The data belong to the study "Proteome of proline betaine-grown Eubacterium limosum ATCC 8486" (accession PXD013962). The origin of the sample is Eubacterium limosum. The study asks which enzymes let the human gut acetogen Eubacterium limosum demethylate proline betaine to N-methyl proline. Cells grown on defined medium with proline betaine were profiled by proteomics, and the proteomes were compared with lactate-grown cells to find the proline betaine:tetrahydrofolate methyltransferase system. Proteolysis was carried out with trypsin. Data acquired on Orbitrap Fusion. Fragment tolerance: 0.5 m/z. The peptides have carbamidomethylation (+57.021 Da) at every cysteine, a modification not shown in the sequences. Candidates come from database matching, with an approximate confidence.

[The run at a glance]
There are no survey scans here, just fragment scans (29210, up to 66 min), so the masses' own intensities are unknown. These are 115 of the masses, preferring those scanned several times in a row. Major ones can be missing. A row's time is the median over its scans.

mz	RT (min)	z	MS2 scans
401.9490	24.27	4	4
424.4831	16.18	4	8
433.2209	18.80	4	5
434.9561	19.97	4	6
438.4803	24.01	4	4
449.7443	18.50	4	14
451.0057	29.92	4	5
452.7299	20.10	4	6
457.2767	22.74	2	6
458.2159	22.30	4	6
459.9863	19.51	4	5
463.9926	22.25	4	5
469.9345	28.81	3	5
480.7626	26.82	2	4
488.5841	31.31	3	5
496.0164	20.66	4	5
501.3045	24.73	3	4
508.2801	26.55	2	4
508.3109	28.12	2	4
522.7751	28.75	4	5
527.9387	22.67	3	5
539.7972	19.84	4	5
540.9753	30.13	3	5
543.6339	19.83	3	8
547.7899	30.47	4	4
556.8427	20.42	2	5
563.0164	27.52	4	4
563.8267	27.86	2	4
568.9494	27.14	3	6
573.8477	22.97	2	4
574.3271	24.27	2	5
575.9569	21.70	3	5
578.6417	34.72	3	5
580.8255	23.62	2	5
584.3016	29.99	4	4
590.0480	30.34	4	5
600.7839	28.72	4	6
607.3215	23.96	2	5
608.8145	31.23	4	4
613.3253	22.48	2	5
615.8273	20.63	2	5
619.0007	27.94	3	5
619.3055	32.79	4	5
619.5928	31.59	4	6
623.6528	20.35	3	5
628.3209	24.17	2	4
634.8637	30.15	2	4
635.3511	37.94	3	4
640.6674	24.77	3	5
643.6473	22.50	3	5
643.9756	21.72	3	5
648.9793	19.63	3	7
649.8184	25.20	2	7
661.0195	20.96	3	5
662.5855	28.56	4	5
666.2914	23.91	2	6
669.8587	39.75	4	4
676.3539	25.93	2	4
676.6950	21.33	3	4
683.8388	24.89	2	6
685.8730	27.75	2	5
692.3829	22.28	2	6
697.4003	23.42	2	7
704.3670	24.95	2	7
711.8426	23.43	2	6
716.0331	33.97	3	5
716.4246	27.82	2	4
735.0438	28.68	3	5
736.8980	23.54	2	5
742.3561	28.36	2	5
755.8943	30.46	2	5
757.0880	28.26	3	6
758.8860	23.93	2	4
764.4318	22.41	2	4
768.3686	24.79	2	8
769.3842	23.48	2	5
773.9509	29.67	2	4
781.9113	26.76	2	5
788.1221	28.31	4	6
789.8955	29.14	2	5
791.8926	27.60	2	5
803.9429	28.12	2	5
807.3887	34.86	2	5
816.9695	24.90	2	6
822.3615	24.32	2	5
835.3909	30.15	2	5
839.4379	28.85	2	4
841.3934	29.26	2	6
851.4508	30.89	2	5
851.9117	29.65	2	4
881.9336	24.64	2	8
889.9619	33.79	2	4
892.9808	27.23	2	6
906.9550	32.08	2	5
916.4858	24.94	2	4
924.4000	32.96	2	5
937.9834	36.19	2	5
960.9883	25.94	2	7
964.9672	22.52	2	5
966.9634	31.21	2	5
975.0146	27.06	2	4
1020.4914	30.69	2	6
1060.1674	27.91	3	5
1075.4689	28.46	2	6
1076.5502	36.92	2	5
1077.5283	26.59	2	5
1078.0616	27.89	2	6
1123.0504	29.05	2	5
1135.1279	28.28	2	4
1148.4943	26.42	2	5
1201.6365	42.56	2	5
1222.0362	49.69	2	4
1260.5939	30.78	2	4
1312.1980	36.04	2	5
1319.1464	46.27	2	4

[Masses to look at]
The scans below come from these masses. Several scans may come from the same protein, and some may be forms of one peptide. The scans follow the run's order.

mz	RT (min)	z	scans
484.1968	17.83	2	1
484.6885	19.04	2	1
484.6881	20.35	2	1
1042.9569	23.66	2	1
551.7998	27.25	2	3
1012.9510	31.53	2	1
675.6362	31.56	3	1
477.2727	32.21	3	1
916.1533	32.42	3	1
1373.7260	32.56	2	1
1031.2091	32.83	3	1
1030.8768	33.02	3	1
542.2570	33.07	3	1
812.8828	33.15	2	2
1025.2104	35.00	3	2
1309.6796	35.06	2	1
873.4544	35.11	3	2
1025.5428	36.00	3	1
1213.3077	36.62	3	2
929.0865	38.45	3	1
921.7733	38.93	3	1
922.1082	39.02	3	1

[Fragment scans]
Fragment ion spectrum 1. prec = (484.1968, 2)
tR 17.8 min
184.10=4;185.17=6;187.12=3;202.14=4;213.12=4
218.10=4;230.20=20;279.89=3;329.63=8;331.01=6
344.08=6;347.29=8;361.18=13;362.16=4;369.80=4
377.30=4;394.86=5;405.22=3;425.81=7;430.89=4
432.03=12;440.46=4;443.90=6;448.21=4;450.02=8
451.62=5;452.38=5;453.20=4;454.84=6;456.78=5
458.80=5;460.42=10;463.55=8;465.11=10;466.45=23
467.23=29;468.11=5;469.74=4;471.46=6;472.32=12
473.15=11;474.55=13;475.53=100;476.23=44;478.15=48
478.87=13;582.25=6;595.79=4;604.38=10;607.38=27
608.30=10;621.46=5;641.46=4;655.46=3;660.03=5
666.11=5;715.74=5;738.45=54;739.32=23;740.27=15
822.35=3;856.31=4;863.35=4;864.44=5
Shortlist:
#1 NDMEMEAK [0.99]
Ions assigned:
347.29,y3
478.15,y4
607.38,y5
738.45,y6
369.80,y6++
230.20,b2
361.18,b3
213.12,b2-NH3
344.08,b3-NH3
472.32,b4-H2O
202.14,a2
475.53,parent-H2O++
362.16,b3 13C
608.30,y5 13C
739.32,y6 13C

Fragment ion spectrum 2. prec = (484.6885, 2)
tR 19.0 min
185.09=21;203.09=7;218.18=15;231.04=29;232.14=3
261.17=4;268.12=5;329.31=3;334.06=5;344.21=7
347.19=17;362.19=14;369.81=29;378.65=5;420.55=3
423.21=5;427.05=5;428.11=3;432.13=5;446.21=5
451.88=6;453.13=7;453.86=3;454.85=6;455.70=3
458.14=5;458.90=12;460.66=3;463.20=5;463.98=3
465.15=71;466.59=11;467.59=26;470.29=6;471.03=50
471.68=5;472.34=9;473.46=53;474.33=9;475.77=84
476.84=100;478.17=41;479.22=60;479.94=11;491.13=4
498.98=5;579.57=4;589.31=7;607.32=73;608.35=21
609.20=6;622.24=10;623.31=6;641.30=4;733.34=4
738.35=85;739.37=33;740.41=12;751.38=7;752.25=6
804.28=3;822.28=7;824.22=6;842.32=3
Compared with scan 1, this peptide measures about 0.98 Da heavier. The peaks in common include that scan's y3, y4, y5, y6 and y6++.
Shortlist:
#1 N[+0.9840]DMEMEAK [0.99]
Ions assigned:
218.18,y2
347.19,y3
478.17,y4
607.32,y5
738.35,y6
369.81,y6++
231.04,b2
362.19,b3
491.13,b4
622.24,b5
751.38,b6
822.28,b7
329.31,y3-H2O
589.31,y5-H2O
344.21,b3-H2O
733.34,b6-H2O
804.28,b7-H2O
203.09,a2
334.06,a3
463.20,a4
475.77,parent-H2O++
608.35,y5 13C
739.37,y6 13C

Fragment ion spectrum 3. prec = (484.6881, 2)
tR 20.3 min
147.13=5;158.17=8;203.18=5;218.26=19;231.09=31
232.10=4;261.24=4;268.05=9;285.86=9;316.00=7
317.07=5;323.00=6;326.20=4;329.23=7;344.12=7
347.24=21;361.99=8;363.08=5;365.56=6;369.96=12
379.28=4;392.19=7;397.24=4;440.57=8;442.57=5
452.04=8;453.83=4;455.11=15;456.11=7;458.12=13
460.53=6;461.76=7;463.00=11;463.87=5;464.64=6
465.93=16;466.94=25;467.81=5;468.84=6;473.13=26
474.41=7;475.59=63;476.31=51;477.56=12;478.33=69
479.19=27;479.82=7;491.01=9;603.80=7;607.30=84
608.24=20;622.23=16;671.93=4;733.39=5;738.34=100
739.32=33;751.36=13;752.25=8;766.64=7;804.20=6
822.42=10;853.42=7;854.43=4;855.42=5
The same precursor as scan 2. Recurring here: scan 2's b6, b7, y2, y3, y4, y5, y6 and y6++.
Shortlist:
#1 N[+0.9840]DMEMEAK [0.99]
Ions assigned:
147.13,y1
218.26,y2
347.24,y3
478.33,y4
607.30,y5
738.34,y6
369.96,y6++
853.42,y7
231.09,b2
622.23,b5
751.36,b6
822.42,b7
329.23,y3-H2O
344.12,b3-H2O
473.13,b4-H2O
804.20,b7-H2O
203.18,a2
475.59,parent-H2O++
479.19,y4 13C
608.24,y5 13C
739.32,y6 13C
752.25,b6 13C
854.43,y7 13C

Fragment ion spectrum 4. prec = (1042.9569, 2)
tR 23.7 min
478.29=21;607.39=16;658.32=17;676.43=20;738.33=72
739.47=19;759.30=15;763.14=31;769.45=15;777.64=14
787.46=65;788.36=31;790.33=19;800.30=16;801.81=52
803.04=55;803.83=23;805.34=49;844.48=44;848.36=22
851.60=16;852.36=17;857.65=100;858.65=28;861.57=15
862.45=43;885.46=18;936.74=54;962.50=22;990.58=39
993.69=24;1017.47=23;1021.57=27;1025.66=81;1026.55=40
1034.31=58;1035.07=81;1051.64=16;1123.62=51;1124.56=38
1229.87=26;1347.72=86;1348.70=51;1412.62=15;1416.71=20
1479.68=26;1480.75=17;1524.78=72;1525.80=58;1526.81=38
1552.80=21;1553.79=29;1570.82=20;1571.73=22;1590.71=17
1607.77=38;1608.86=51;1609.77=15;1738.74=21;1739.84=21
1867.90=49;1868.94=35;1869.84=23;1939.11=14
Compared with scan 1, the neutral mass is about 1117.52 Da heavier. The peaks in common include that scan's y4, y5 and y6. Shifted by that mass: scan 1's b2 to 1347.72 (b13 here).
Shortlist:
#1 VNGLMGTSSDRNDMEMEAK [0.99]
Ions assigned:
478.29,y4
607.39,y5
738.33,y6
1123.62,y9
1412.62,y12
1570.82,y14
851.60,y15++
936.74,y17++
993.69,y18++
962.50,b10
1347.72,b13
1607.77,b15
1738.74,b16
1867.90,b17
1552.80,y14-H2O
1553.79,y14-NH3
1590.71,b15-NH3
1034.31,parent-H2O++
739.47,y6 13C
1124.56,y9 13C
1348.70,b13 13C
1571.73,y14 13C
1739.84,b16 13C
1868.94,b17 13C

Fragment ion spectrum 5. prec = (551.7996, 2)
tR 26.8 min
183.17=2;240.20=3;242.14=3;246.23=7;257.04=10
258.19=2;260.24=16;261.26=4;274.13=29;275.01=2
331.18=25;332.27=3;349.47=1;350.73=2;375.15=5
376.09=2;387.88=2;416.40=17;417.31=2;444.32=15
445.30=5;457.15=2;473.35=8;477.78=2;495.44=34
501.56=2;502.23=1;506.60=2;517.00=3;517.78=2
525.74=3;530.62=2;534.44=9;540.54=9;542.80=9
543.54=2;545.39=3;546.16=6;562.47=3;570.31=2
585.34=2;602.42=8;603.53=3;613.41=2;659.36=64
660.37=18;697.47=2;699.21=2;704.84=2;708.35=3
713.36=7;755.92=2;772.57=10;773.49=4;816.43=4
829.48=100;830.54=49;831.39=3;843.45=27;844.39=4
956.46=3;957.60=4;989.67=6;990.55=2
Shortlist:
#1 ICGIGGGLDIK [0.99]
Ions assigned:
260.24,y2
375.15,y3
545.39,y5
602.42,y6
659.36,y7
772.57,y8
829.48,y9
989.67,y10
495.44,y10++
274.13,b2
331.18,b3
444.32,b4
843.45,b9
956.46,b10
242.14,y2-H2O
585.34,y6-NH3
246.23,a2
416.40,a4
473.35,a5
542.80,parent-H2O++
445.30,b4 13C
603.53,y6 13C
660.37,y7 13C
773.49,y8 13C
830.54,y9 13C
844.39,b9 13C
990.55,y10 13C

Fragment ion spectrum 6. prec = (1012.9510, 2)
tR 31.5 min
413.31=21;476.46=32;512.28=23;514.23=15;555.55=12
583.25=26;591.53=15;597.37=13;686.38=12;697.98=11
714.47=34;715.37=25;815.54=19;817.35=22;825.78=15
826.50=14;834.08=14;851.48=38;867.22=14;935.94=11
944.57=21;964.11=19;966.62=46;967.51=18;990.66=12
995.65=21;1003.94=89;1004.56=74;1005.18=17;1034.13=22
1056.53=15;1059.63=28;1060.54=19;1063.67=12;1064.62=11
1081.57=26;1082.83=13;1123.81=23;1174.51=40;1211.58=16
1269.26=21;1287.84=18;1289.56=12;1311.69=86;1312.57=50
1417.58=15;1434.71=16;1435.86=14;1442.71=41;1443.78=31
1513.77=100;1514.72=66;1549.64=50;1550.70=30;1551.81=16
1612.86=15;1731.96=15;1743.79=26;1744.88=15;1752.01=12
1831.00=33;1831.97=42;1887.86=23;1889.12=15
Shortlist:
#1 HGSMVAMTEDDLFDTVEK [0.99]
Ions assigned:
476.46,y4
591.53,y5
851.48,y7
966.62,y8
1081.57,y9
1311.69,y11
1442.71,y12
1513.77,y13
1612.86,y14
1743.79,y15
1831.00,y16
1887.86,y17
413.31,b4
512.28,b5
583.25,b6
714.47,b7
815.54,b8
1059.63,b10
1174.51,b11
1287.84,b12
1434.71,b13
1549.64,b14
686.38,a7
944.57,b9 or y17++
1003.94,parent-H2O++
967.51,y8 13C
1060.54,b10 13C
1312.57,y11 13C
1435.86,b13 13C
1443.78,y12 13C
1514.72,y13 13C
1550.70,b14 13C
1744.88,y15 13C
1831.97,y16 13C

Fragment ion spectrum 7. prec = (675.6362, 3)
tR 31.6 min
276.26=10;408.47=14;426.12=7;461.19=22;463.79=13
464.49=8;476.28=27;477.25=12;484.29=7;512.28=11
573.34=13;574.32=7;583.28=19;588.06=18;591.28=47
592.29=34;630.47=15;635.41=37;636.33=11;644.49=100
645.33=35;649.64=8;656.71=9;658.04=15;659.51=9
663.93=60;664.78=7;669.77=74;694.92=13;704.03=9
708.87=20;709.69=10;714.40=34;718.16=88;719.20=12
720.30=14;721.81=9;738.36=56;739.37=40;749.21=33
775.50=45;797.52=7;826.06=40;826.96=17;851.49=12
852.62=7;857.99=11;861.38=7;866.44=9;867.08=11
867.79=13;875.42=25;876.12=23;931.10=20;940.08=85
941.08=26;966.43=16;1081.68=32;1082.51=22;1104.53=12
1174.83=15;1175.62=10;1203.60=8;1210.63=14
Same neutral mass as scan 6, in a different charge state and at about the same time. Shared peaks include that scan's b5, b6, b7, y4, y5, y7, y8 and y9.
Shortlist:
#1 HGSMVAMTEDDLFDTVEK [0.99]
Ions assigned:
276.26,y2
476.28,y4
591.28,y5
738.36,y6
851.49,y7
426.12,y7++
966.43,y8
1081.68,y9
1210.63,y10
656.71,y11++
721.81,y12++
512.28,b5
583.28,b6
714.40,b7
408.47,b8++
588.06,b11++
644.49,b12++
718.16,b13++
775.50,b14++
826.06,b15++
875.42,b16++
940.08,b17++
573.34,y5-H2O
463.79,b9-H2O++
635.41,b12-H2O++
708.87,b13-H2O++
866.44,b16-H2O++
931.10,b17-H2O++
669.77,parent-H2O+++
852.62,y7 13C
1082.51,y9 13C

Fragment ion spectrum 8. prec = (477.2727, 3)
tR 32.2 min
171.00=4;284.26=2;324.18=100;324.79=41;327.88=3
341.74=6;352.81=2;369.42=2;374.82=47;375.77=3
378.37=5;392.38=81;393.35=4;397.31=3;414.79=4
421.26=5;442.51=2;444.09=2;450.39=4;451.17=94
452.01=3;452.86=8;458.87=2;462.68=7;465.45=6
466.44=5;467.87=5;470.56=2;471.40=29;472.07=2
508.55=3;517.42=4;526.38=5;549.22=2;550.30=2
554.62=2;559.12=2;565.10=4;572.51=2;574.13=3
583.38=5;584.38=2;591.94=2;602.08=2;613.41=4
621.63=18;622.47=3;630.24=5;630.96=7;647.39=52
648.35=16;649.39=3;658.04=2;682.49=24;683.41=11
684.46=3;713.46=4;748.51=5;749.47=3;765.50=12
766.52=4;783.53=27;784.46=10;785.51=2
Shortlist:
#1 VALIEGVTPEFVR [0.99]
Ions assigned:
421.26,y3
550.30,y4
647.39,y5
324.18,y5++
748.51,y6
374.82,y6++
452.86,y8++
517.42,y9++
284.26,b3
397.31,b4
526.38,b5
583.38,b6
682.49,b7
341.74,b7++
783.53,b8
392.38,b8++
621.63,y11-H2O++
765.50,b8-H2O
471.40,parent-H2O+++
584.38,b6 13C
648.35,y5 13C
683.41,b7 13C
749.47,y6 13C
766.52,b8-H2O 13C
784.46,b8 13C

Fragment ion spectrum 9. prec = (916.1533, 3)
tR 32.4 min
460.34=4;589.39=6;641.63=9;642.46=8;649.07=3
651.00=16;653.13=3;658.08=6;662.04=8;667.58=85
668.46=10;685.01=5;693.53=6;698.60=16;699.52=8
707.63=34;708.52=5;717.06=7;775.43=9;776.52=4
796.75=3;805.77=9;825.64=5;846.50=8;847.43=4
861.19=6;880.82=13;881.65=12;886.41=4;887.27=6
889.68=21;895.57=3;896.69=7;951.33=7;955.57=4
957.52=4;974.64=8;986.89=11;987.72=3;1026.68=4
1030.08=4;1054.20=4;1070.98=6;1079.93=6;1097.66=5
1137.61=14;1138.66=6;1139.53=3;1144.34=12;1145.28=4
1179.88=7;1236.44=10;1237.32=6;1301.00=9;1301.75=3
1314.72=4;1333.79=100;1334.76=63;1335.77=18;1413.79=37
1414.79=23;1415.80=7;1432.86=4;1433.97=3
Shortlist:
#1 KQSLAISNIAAGCVPVYQASVEAIEK [0.99]
Ions assigned:
460.34,y4
589.39,y5
775.43,y7
846.50,y8
974.64,y9
1137.61,y10
1333.79,y12
667.58,y12++
1432.86,y13
717.06,y13++
861.19,y16++
896.69,y17++
641.63,b6
955.57,b9
1026.68,b10
1097.66,b11
1314.72,b13
658.08,b13++
1413.79,b14
707.63,b14++
805.77,b16++
951.33,b18++
986.89,b19++
1030.08,b20++
1144.34,b22++
1179.88,b23++
957.52,y9-NH3
698.60,b14-H2O++
1236.44,b24++ or y11
1301.00,b25++ or y25-H2O++
776.52,y7 13C
847.43,y8 13C
1138.66,y10 13C
1334.76,y12 13C
1414.79,b14 13C
1433.97,y13 13C

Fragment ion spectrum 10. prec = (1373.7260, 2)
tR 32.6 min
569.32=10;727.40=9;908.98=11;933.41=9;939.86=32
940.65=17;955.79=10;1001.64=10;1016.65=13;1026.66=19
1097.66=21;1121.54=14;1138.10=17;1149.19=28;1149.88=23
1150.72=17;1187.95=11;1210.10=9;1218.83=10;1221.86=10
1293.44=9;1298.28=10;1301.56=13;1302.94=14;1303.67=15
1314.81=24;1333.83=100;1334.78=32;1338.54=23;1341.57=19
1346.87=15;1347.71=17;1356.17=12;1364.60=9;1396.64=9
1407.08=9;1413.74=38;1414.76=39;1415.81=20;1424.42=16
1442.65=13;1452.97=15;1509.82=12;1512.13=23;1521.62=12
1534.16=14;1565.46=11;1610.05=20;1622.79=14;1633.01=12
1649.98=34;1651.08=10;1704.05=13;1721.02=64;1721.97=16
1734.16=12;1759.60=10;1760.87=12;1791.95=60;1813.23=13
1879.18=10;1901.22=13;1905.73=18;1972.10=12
The same neutral mass as scan 9, at another charge and at about the same time. The peaks in common include scan 9's b9, b10, b11, b13, b14 and y12.
Shortlist:
#1 KQSLAISNIAAGCVPVYQASVEAIEK [0.90]
Ions assigned:
1333.83,y12
1649.98,y15
1721.02,y16
1791.95,y17
955.79,b9
1026.66,b10
1097.66,b11
1314.81,b13
1413.74,b14
1610.05,b16
1901.22,b18
1972.10,b19
1218.83,y11-H2O
1334.78,y12 13C
1651.08,y15 13C
1721.97,y16 13C

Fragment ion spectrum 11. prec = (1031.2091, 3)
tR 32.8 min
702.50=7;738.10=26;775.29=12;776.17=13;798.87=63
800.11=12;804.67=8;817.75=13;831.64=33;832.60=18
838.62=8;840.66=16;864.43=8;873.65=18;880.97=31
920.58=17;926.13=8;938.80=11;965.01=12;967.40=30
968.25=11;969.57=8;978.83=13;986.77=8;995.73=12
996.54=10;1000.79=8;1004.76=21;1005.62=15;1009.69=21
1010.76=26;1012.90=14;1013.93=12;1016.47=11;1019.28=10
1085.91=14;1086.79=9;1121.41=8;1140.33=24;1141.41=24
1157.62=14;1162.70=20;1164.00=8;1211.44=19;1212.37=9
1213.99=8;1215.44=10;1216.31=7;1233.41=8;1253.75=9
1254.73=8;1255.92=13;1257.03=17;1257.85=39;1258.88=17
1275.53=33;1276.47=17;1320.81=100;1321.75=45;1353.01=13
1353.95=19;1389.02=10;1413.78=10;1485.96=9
Shortlist:
#1 ALEAGVQVM[+15.9949]IEGPGHVPLNQIATTMQLQK as its M+2 isotope [0.40]
#2 ALEAGVQVM[+15.9949]IEGPGHVPLNQ[+0.9840]IATTMQLQK as its M+1 isotope [0.10]
Deamidation and a 13C precursor both add about 1 Da.
Ions assigned (top candidate):
920.58,y8
1485.96,y13
938.80,y17++
967.40,y18++
1211.44,y22++
1389.02,y26++
926.13,y26+++
1157.62,b11
965.01,b19++
1085.91,b21++
1121.41,b22++
880.97,y16-H2O++
1275.53,y11 or y23++

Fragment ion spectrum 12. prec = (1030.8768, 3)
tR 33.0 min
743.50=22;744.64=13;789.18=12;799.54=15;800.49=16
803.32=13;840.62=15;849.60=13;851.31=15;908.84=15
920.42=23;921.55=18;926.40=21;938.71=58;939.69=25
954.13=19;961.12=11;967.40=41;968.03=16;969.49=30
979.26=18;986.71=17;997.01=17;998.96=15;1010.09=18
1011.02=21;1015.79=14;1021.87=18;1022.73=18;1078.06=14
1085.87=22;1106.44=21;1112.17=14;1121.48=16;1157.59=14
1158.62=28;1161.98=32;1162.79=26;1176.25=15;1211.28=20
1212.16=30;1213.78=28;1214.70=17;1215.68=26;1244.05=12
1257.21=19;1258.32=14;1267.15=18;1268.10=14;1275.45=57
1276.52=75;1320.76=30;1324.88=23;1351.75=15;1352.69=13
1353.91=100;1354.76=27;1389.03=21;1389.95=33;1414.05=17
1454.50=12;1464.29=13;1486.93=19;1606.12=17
Shortlist:
#1 ALEAGVQVM[+15.9949]IEGPGHVPLNQIATTMQLQK as its M+1 isotope [0.35]
#2 ALEAGVQVM[+15.9949]IEGPGHVPLNQ[+0.9840]IATTMQLQK [0.25]
#3 ALEAGVQVM[+15.9949]IEGPGHVPLN[+0.9840]QIATTMQLQK [0.15]
Deamidation and a 13C precursor both add about 1 Da.
Ions assigned (top candidate):
849.60,y7
920.42,y8
938.71,y17++
967.40,y18++
1161.98,y21++
1211.28,y22++
1275.45,y23++
1324.88,y24++
1157.59,b11
803.32,b16++
1085.87,b21++
1121.48,b22++
1389.03,y26++ or y12

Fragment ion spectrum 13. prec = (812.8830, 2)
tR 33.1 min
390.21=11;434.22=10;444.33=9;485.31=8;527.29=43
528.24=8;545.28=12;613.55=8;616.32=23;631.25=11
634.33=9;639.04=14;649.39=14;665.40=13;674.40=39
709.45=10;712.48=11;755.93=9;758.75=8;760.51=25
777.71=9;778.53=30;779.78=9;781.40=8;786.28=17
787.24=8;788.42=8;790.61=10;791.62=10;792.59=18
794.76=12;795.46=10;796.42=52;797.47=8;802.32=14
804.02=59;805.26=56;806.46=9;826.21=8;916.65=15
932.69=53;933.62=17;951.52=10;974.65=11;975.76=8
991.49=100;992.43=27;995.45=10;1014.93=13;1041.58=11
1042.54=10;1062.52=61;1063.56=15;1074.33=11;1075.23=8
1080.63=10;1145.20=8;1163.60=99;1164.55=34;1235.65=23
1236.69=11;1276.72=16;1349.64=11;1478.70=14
Shortlist:
#1 GGSFLTAWMFHNEK [0.99]
Ions assigned:
390.21,y3
527.29,y4
674.40,y5
991.49,y7
1062.52,y8
1163.60,y9
1276.72,y10
639.04,y10++
712.48,y11++
755.93,y12++
634.33,b7
951.52,b9
1235.65,b11
1349.64,b12
1478.70,b13
788.42,y6-NH3
444.33,b5-H2O
545.28,b6-H2O
616.32,b7-H2O
1080.63,b10-H2O
434.22,a5
804.02,parent-H2O++
528.24,y4 13C
992.43,y7 13C
1063.56,y8 13C
1164.55,y9 13C
1236.69,b11 13C

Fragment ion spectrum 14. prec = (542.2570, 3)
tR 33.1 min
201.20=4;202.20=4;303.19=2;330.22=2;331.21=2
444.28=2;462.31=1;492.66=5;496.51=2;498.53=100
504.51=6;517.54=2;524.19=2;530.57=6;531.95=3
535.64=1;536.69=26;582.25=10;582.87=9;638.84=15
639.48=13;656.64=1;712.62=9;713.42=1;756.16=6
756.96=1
The same neutral mass as scan 13, at another charge and at about the same time. Recurring here: that scan's y10++, y11++ and y12++.
Shortlist:
#1 GGSFLTAWMFHNEK [0.90]
Ions assigned:
531.95,y8++
582.25,y9++
638.84,y10++
712.62,y11++
756.16,y12++
504.51,y12+++
498.53,y12-H2O+++
444.28,b5-H2O
536.69,parent-H2O+++

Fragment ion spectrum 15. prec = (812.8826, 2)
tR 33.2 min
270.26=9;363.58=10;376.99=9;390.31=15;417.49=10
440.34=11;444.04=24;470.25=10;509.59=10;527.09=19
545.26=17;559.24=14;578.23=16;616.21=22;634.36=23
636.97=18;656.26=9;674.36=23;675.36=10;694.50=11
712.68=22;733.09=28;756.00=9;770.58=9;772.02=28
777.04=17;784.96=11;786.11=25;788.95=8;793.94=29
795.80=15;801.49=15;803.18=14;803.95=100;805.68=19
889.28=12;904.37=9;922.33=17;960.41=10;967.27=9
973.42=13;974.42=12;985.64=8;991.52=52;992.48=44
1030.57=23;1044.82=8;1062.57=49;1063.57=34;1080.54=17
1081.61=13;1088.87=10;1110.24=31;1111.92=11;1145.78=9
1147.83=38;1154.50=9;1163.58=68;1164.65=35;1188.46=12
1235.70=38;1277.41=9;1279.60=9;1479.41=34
The same precursor as scan 13 and at about the same time. The peaks in common include that scan's b11, y3, y5, y7, y8, y9, y11++ and y12++.
Shortlist:
#1 GGSFLTAWMFHNEK [0.99]
Ions assigned:
390.31,y3
674.36,y5
991.52,y7
1062.57,y8
1163.58,y9
712.68,y11++
756.00,y12++
634.36,b7
1235.70,b11
545.26,b6-H2O
1080.54,b10-H2O
803.95,parent-H2O++
675.36,y5 13C
1063.57,y8 13C
1081.61,b10-H2O 13C
1164.65,y9 13C

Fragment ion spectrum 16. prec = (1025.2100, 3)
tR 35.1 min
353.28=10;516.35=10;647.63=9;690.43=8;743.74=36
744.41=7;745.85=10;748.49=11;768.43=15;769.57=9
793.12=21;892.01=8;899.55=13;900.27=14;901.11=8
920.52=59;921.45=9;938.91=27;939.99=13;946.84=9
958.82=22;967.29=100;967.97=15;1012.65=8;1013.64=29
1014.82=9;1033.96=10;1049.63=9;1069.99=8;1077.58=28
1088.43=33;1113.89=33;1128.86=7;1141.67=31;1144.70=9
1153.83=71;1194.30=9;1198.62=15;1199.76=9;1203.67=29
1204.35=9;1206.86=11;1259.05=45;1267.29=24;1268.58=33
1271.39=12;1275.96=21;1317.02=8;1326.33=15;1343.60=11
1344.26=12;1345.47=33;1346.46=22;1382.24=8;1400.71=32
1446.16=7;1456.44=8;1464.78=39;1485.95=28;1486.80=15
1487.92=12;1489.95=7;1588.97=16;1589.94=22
Shortlist:
#1 ALEAGVQVMIEGPGHVPLNQIATTMQLQK [0.99]
Ions assigned:
516.35,y4
748.49,y6
920.52,y8
1485.95,y13
743.74,y13++
793.12,y14++
938.91,y17++
967.29,y18++
1088.43,y20++
1153.83,y21++
1267.29,y23++
1317.02,y24++
1345.47,y25++
768.43,b8
899.55,b9
1012.65,b10
1141.67,b11
1198.62,b12
1489.95,b15
745.85,b15++
1588.97,b16
900.27,b18++
1077.58,b21++
1400.71,b27++
1194.30,y22-H2O++
1144.70,y10-NH3 or y21-H2O++
769.57,b8 13C
921.45,y8 13C
1199.76,b12 13C
1486.80,y13 13C

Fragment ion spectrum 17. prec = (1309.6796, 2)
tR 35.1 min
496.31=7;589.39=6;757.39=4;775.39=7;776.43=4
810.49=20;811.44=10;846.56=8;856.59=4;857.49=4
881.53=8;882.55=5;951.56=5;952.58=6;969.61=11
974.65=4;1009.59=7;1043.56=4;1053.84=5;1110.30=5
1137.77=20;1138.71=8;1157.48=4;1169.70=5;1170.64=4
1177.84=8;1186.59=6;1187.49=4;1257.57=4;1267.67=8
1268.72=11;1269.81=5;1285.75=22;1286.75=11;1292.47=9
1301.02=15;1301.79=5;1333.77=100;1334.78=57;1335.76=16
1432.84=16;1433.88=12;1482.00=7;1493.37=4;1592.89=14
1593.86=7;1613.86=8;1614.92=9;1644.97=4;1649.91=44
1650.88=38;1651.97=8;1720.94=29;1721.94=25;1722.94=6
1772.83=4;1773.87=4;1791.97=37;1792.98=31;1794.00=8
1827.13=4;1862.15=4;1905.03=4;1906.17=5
Relative to scan 10, the neutral mass is about 128.09 Da lighter. The peaks in common include that scan's y12, y15, y16 and y17. Moved by the same mass: that scan's b11 to 969.61 (b10 here), b13 to 1186.59 (b12 here), b14 to 1285.75 (b13 here), b16 to 1482.00 (b15 here), b18 to 1772.83 (b17 here).
Shortlist:
#1 QSLAISNIAAGCVPVYQASVEAIEK [0.99]
Ions assigned:
589.39,y5
775.39,y7
846.56,y8
974.65,y9
1137.77,y10
1333.77,y12
1432.84,y13
1592.89,y14
1649.91,y15
1720.94,y16
1791.97,y17
1905.03,y18
1053.84,y20++
1110.30,y21++
969.61,b10
1186.59,b12
1285.75,b13
1482.00,b15
1644.97,b16
1772.83,b17
757.39,y7-H2O
496.31,b5-NH3
810.49,b8-NH3
881.53,b9-NH3
951.56,b10-H2O
952.58,b10-NH3
1009.59,b11-NH3
1169.70,b12-NH3
1267.67,b13-H2O
1268.72,b13-NH3
1827.13,b18-NH3
1301.02,parent-H2O++
776.43,y7 13C
811.44,b8-NH3 13C
882.55,b9-NH3 13C
1138.71,y10 13C
1170.64,b12-NH3 13C
1187.49,b12 13C
1269.81,b13-NH3 13C
1286.75,b13 13C
1334.78,y12 13C
1433.88,y13 13C
1593.86,y14 13C
1650.88,y15 13C
1721.94,y16 13C
1792.98,y17 13C
1906.17,y18 13C

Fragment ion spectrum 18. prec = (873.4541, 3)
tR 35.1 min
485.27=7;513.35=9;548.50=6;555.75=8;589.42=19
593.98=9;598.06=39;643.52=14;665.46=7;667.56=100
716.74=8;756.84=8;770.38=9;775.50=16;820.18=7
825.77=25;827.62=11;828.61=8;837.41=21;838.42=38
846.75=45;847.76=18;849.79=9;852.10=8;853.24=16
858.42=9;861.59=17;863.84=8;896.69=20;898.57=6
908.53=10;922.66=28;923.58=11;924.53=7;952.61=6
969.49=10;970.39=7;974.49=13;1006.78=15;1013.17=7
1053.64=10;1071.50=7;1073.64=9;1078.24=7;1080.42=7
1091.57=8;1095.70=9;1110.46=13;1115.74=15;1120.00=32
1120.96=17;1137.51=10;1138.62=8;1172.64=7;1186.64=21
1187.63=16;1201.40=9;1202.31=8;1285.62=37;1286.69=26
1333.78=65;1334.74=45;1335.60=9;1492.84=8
The same neutral mass as scan 17, at another charge and at about the same time. The peaks in common include that scan's y5, y7, y8, y9, y10, y12, y20++ and y21++.
Shortlist:
#1 QSLAISNIAAGCVPVYQASVEAIEK [0.99]
Ions assigned:
589.42,y5
775.50,y7
846.75,y8
974.49,y9
1137.51,y10
1333.78,y12
667.56,y12++
825.77,y15++
896.69,y17++
1053.64,y20++
1110.46,y21++
513.35,b5
827.62,b8
898.57,b9
969.49,b10
1186.64,b12
593.98,b12++
1285.62,b13
643.52,b13++
922.66,b18++
1115.74,b22++
852.10,y16-H2O++
952.61,b10-NH3
1006.78,b20-H2O++
847.76,y8 13C
970.39,b10 13C
1138.62,y10 13C
1187.63,b12 13C
1286.69,b13 13C
1334.74,y12 13C

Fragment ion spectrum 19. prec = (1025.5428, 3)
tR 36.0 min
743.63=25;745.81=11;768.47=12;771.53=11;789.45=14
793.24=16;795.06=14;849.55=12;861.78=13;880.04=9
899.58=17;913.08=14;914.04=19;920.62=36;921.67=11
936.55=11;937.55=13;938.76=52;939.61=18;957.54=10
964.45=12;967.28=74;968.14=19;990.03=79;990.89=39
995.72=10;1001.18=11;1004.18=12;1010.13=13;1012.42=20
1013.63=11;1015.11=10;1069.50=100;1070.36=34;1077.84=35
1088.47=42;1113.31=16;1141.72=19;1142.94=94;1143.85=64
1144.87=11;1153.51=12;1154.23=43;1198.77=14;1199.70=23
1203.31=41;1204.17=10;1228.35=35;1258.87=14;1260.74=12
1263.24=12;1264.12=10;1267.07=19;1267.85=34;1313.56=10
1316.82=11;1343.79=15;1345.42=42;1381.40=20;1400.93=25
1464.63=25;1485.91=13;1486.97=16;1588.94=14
Shortlist:
#1 ALEAGVQVMIEGPGHVPLNQIATTMQLQK as its M+1 isotope [0.55]
#2 ALEAGVQVMIEGPGHVPLN[+0.9840]QIATTMQLQK [0.30]
Deamidation and a 13C precursor both add about 1 Da.
Ions assigned (top candidate):
849.55,y7
920.62,y8
1485.91,y13
743.63,y13++
793.24,y14++
861.78,y15++
938.76,y17++
967.28,y18++
1088.47,y20++
1153.51,y21++
1203.31,y22++
1267.07,y23++
1316.82,y24++
1345.42,y25++
768.47,b8
899.58,b9
1141.72,b11
1198.77,b12
1588.94,b16
795.06,b16++
1077.84,b21++
1113.31,b22++
1343.79,b26++
1464.63,b28++
921.67,y8 13C

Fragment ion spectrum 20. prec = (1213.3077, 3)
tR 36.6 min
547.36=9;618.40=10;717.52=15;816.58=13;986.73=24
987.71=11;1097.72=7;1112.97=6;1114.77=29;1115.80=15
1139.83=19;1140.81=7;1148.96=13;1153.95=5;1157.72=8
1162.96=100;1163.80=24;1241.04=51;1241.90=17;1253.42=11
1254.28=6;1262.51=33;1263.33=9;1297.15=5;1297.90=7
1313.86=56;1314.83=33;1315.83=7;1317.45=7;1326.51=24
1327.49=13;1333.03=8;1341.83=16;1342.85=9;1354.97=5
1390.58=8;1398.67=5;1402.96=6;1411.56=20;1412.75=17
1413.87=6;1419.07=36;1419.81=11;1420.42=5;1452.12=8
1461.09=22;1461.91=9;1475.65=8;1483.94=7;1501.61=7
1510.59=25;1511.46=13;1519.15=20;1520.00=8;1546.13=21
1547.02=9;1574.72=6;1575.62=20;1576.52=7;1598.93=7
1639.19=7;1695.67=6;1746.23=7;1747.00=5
Shortlist:
#1 ATDTVLSIGDAIRPGAN[+0.9840]ADSLDAAQVQGLVVAGELTK [0.80]
#2 ATDTVLSIGDAIRPGANADSLDAAQVQGLVVAGELTK as its M+1 isotope [0.05]
Deamidation and a 13C precursor both add about 1 Da.
Ions assigned (top candidate):
547.36,y5
618.40,y6
717.52,y7
816.58,y8
986.73,y10
1114.77,y11
1341.83,y13
1483.94,y15
1598.93,y16
1162.96,y24++
1241.04,y25++
1297.90,y26++
1419.07,y29++
1157.72,b12
1313.86,b13
1262.51,b26++
1097.72,y11-NH3
1402.96,b29-H2O++
1510.59,y31-H2O++ or b31++
987.71,y10 13C
1115.80,y11 13C
1314.83,b13 13C
1342.85,y13 13C

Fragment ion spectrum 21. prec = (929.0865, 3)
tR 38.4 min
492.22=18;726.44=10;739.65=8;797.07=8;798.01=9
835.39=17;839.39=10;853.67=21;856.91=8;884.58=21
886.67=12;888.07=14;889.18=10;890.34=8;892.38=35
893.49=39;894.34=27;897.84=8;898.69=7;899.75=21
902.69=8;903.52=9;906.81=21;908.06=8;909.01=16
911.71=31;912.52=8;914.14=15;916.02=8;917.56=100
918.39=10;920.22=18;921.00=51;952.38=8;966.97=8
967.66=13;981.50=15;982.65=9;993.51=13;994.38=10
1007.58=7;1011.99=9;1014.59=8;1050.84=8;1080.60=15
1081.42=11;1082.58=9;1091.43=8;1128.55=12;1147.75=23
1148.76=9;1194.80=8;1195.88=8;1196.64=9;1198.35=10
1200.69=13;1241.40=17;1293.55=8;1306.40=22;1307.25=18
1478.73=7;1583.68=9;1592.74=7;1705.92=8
Shortlist:
#1 LQILEECGANAFMDLSTGDDIDAMR [0.90]
Ions assigned:
492.22,y4
835.39,y7
892.38,y8
993.51,y9
1080.60,y10
886.67,y16++
726.44,b6
1014.59,b9
1128.55,b10
739.65,b13++
1592.74,b14
797.07,b14++
1705.92,b15
853.67,b15++
1091.43,b20++
1147.75,b21++
1306.40,b24++
888.07,b16-H2O++
966.97,b18-H2O++
994.38,y9 13C
1081.42,y10 13C

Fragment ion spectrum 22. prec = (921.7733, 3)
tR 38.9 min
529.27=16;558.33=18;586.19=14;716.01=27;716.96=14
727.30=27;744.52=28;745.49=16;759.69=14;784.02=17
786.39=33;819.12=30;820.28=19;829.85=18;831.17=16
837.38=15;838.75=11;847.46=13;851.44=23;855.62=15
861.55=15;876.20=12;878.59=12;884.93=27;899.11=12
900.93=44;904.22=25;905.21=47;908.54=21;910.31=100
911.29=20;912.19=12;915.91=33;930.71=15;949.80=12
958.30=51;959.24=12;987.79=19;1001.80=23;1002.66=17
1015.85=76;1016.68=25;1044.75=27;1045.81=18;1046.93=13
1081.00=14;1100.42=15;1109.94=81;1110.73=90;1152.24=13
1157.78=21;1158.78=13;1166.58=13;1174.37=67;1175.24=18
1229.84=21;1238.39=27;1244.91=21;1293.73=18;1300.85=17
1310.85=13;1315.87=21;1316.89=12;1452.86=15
Shortlist:
#1 QCQEGMDFMAIHSALNWSVLNALK [0.99]
Ions assigned:
558.33,y5
744.52,y7
930.71,y8
1044.75,y9
1157.78,y10
1315.87,y12
1452.86,y13
727.30,y13++
819.12,y15++
884.93,y16++
958.30,y17++
1015.85,y18++
1081.00,y19++
1109.94,y20++
1174.37,y21++
1238.39,y22++
529.27,b4-NH3
586.19,b5-NH3
915.91,parent-H2O+++
745.49,y7 13C
1045.81,y9 13C
1158.78,y10 13C
1316.89,y12 13C

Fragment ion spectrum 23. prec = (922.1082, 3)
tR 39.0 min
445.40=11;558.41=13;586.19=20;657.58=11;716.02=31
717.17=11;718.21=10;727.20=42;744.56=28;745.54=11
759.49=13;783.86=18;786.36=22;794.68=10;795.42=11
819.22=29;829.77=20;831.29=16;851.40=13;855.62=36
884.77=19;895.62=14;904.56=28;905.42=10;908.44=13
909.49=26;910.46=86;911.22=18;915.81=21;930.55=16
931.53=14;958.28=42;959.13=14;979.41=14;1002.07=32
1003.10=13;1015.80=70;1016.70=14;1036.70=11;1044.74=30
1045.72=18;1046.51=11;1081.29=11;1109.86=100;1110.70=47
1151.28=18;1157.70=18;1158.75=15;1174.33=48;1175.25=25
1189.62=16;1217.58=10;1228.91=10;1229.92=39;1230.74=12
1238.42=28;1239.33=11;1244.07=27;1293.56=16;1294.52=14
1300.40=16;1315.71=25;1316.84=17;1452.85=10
Shortlist:
#1 QCQEGMDFMAIHSALNWSVLNALK as its M+1 isotope [0.98]
Ions assigned:
445.40,y4
558.41,y5
657.58,y6
744.56,y7
930.55,y8
1044.74,y9
1157.70,y10
1228.91,y11
1315.71,y12
1452.85,y13
727.20,y13++
783.86,y14++
819.22,y15++
884.77,y16++
958.28,y17++
1015.80,y18++
1081.29,y19++
1109.86,y20++
1174.33,y21++
1238.42,y22++
586.19,b5-NH3
831.29,b7-H2O
979.41,b8-NH3
1293.56,b11-H2O
716.02,b12-H2O++
759.49,b13-H2O++
1151.28,b20-H2O++
1300.40,b23-H2O++
745.54,y7 13C
1045.72,y9 13C
1158.75,y10 13C
1294.52,b11-H2O 13C
1316.84,y12 13C

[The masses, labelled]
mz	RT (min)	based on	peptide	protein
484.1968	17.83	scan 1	NDMEMEAK	Phosphomethylpyrimidine synthase (A0AAC9QSP2)
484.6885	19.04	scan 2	N[+0.9840]DMEMEAK	Phosphomethylpyrimidine synthase (A0AAC9QSP2)
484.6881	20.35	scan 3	N[+0.9840]DMEMEAK	Phosphomethylpyrimidine synthase (A0AAC9QSP2)
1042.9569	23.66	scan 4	VNGLMGTSSDRNDMEMEAK	Phosphomethylpyrimidine synthase (A0AAC9QSP2)
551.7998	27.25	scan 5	ICGIGGGLDIK	Phosphomethylpyrimidine synthase (A0AAC9QSP2)
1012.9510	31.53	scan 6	HGSMVAMTEDDLFDTVEK	Phosphomethylpyrimidine synthase (A0AAC9QSP2)
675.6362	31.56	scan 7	HGSMVAMTEDDLFDTVEK	Phosphomethylpyrimidine synthase (A0AAC9QSP2)
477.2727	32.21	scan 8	VALIEGVTPEFVR	Phosphomethylpyrimidine synthase (A0AAC9QSP2)
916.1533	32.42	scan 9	KQSLAISNIAAGCVPVYQASVEAIEK	Phosphomethylpyrimidine synthase (A0AAC9QSP2)
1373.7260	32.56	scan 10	KQSLAISNIAAGCVPVYQASVEAIEK	Phosphomethylpyrimidine synthase (A0AAC9QSP2)
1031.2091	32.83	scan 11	ALEAGVQVM[+15.9949]IEGPGHVPLNQIATTMQLQK as its M+2 isotope (only a guess)	Phosphomethylpyrimidine synthase (A0AAC9QSP2), if the peptide is right
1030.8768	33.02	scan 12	ALEAGVQVM[+15.9949]IEGPGHVPLNQIATTMQLQK as its M+1 isotope (only a guess)	Phosphomethylpyrimidine synthase (A0AAC9QSP2), if the peptide is right
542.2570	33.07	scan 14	GGSFLTAWMFHNEK	Phosphomethylpyrimidine synthase (A0AAC9QSP2)
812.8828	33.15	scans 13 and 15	GGSFLTAWMFHNEK	Phosphomethylpyrimidine synthase (A0AAC9QSP2)
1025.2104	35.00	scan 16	ALEAGVQVMIEGPGHVPLNQIATTMQLQK	Phosphomethylpyrimidine synthase (A0AAC9QSP2)
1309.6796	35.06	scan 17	QSLAISNIAAGCVPVYQASVEAIEK	Phosphomethylpyrimidine synthase (A0AAC9QSP2)
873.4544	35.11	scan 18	QSLAISNIAAGCVPVYQASVEAIEK	Phosphomethylpyrimidine synthase (A0AAC9QSP2)
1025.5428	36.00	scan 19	ALEAGVQVMIEGPGHVPLNQIATTMQLQK as its M+1 isotope (uncertain)	Phosphomethylpyrimidine synthase (A0AAC9QSP2)
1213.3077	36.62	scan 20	ATDTVLSIGDAIRPGAN[+0.9840]ADSLDAAQVQGLVVAGELTK (uncertain)	Phosphomethylpyrimidine synthase (A0AAC9QSP2)
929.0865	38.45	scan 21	LQILEECGANAFMDLSTGDDIDAMR	Phosphomethylpyrimidine synthase (A0AAC9QSP2)
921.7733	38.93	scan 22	QCQEGMDFMAIHSALNWSVLNALK	Phosphomethylpyrimidine synthase (A0AAC9QSP2)
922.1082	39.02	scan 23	QCQEGMDFMAIHSALNWSVLNALK as its M+1 isotope	Phosphomethylpyrimidine synthase (A0AAC9QSP2)

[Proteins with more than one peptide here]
- Scans 1, 2, 3, 4, 5, 6, 7, 8, 9, 10, 13, 14, 15, 16, 17, 18, 19, 20, 21, 22 and 23: 12 peptides of Phosphomethylpyrimidine synthase (B2M23_05585, A0AAC9QSP2). These scans cover residues 19-31, 52-81, 83-175, 187-200, 217-253 and 255-283 of its 427 residues. Scans 11 and 12 may belong here too.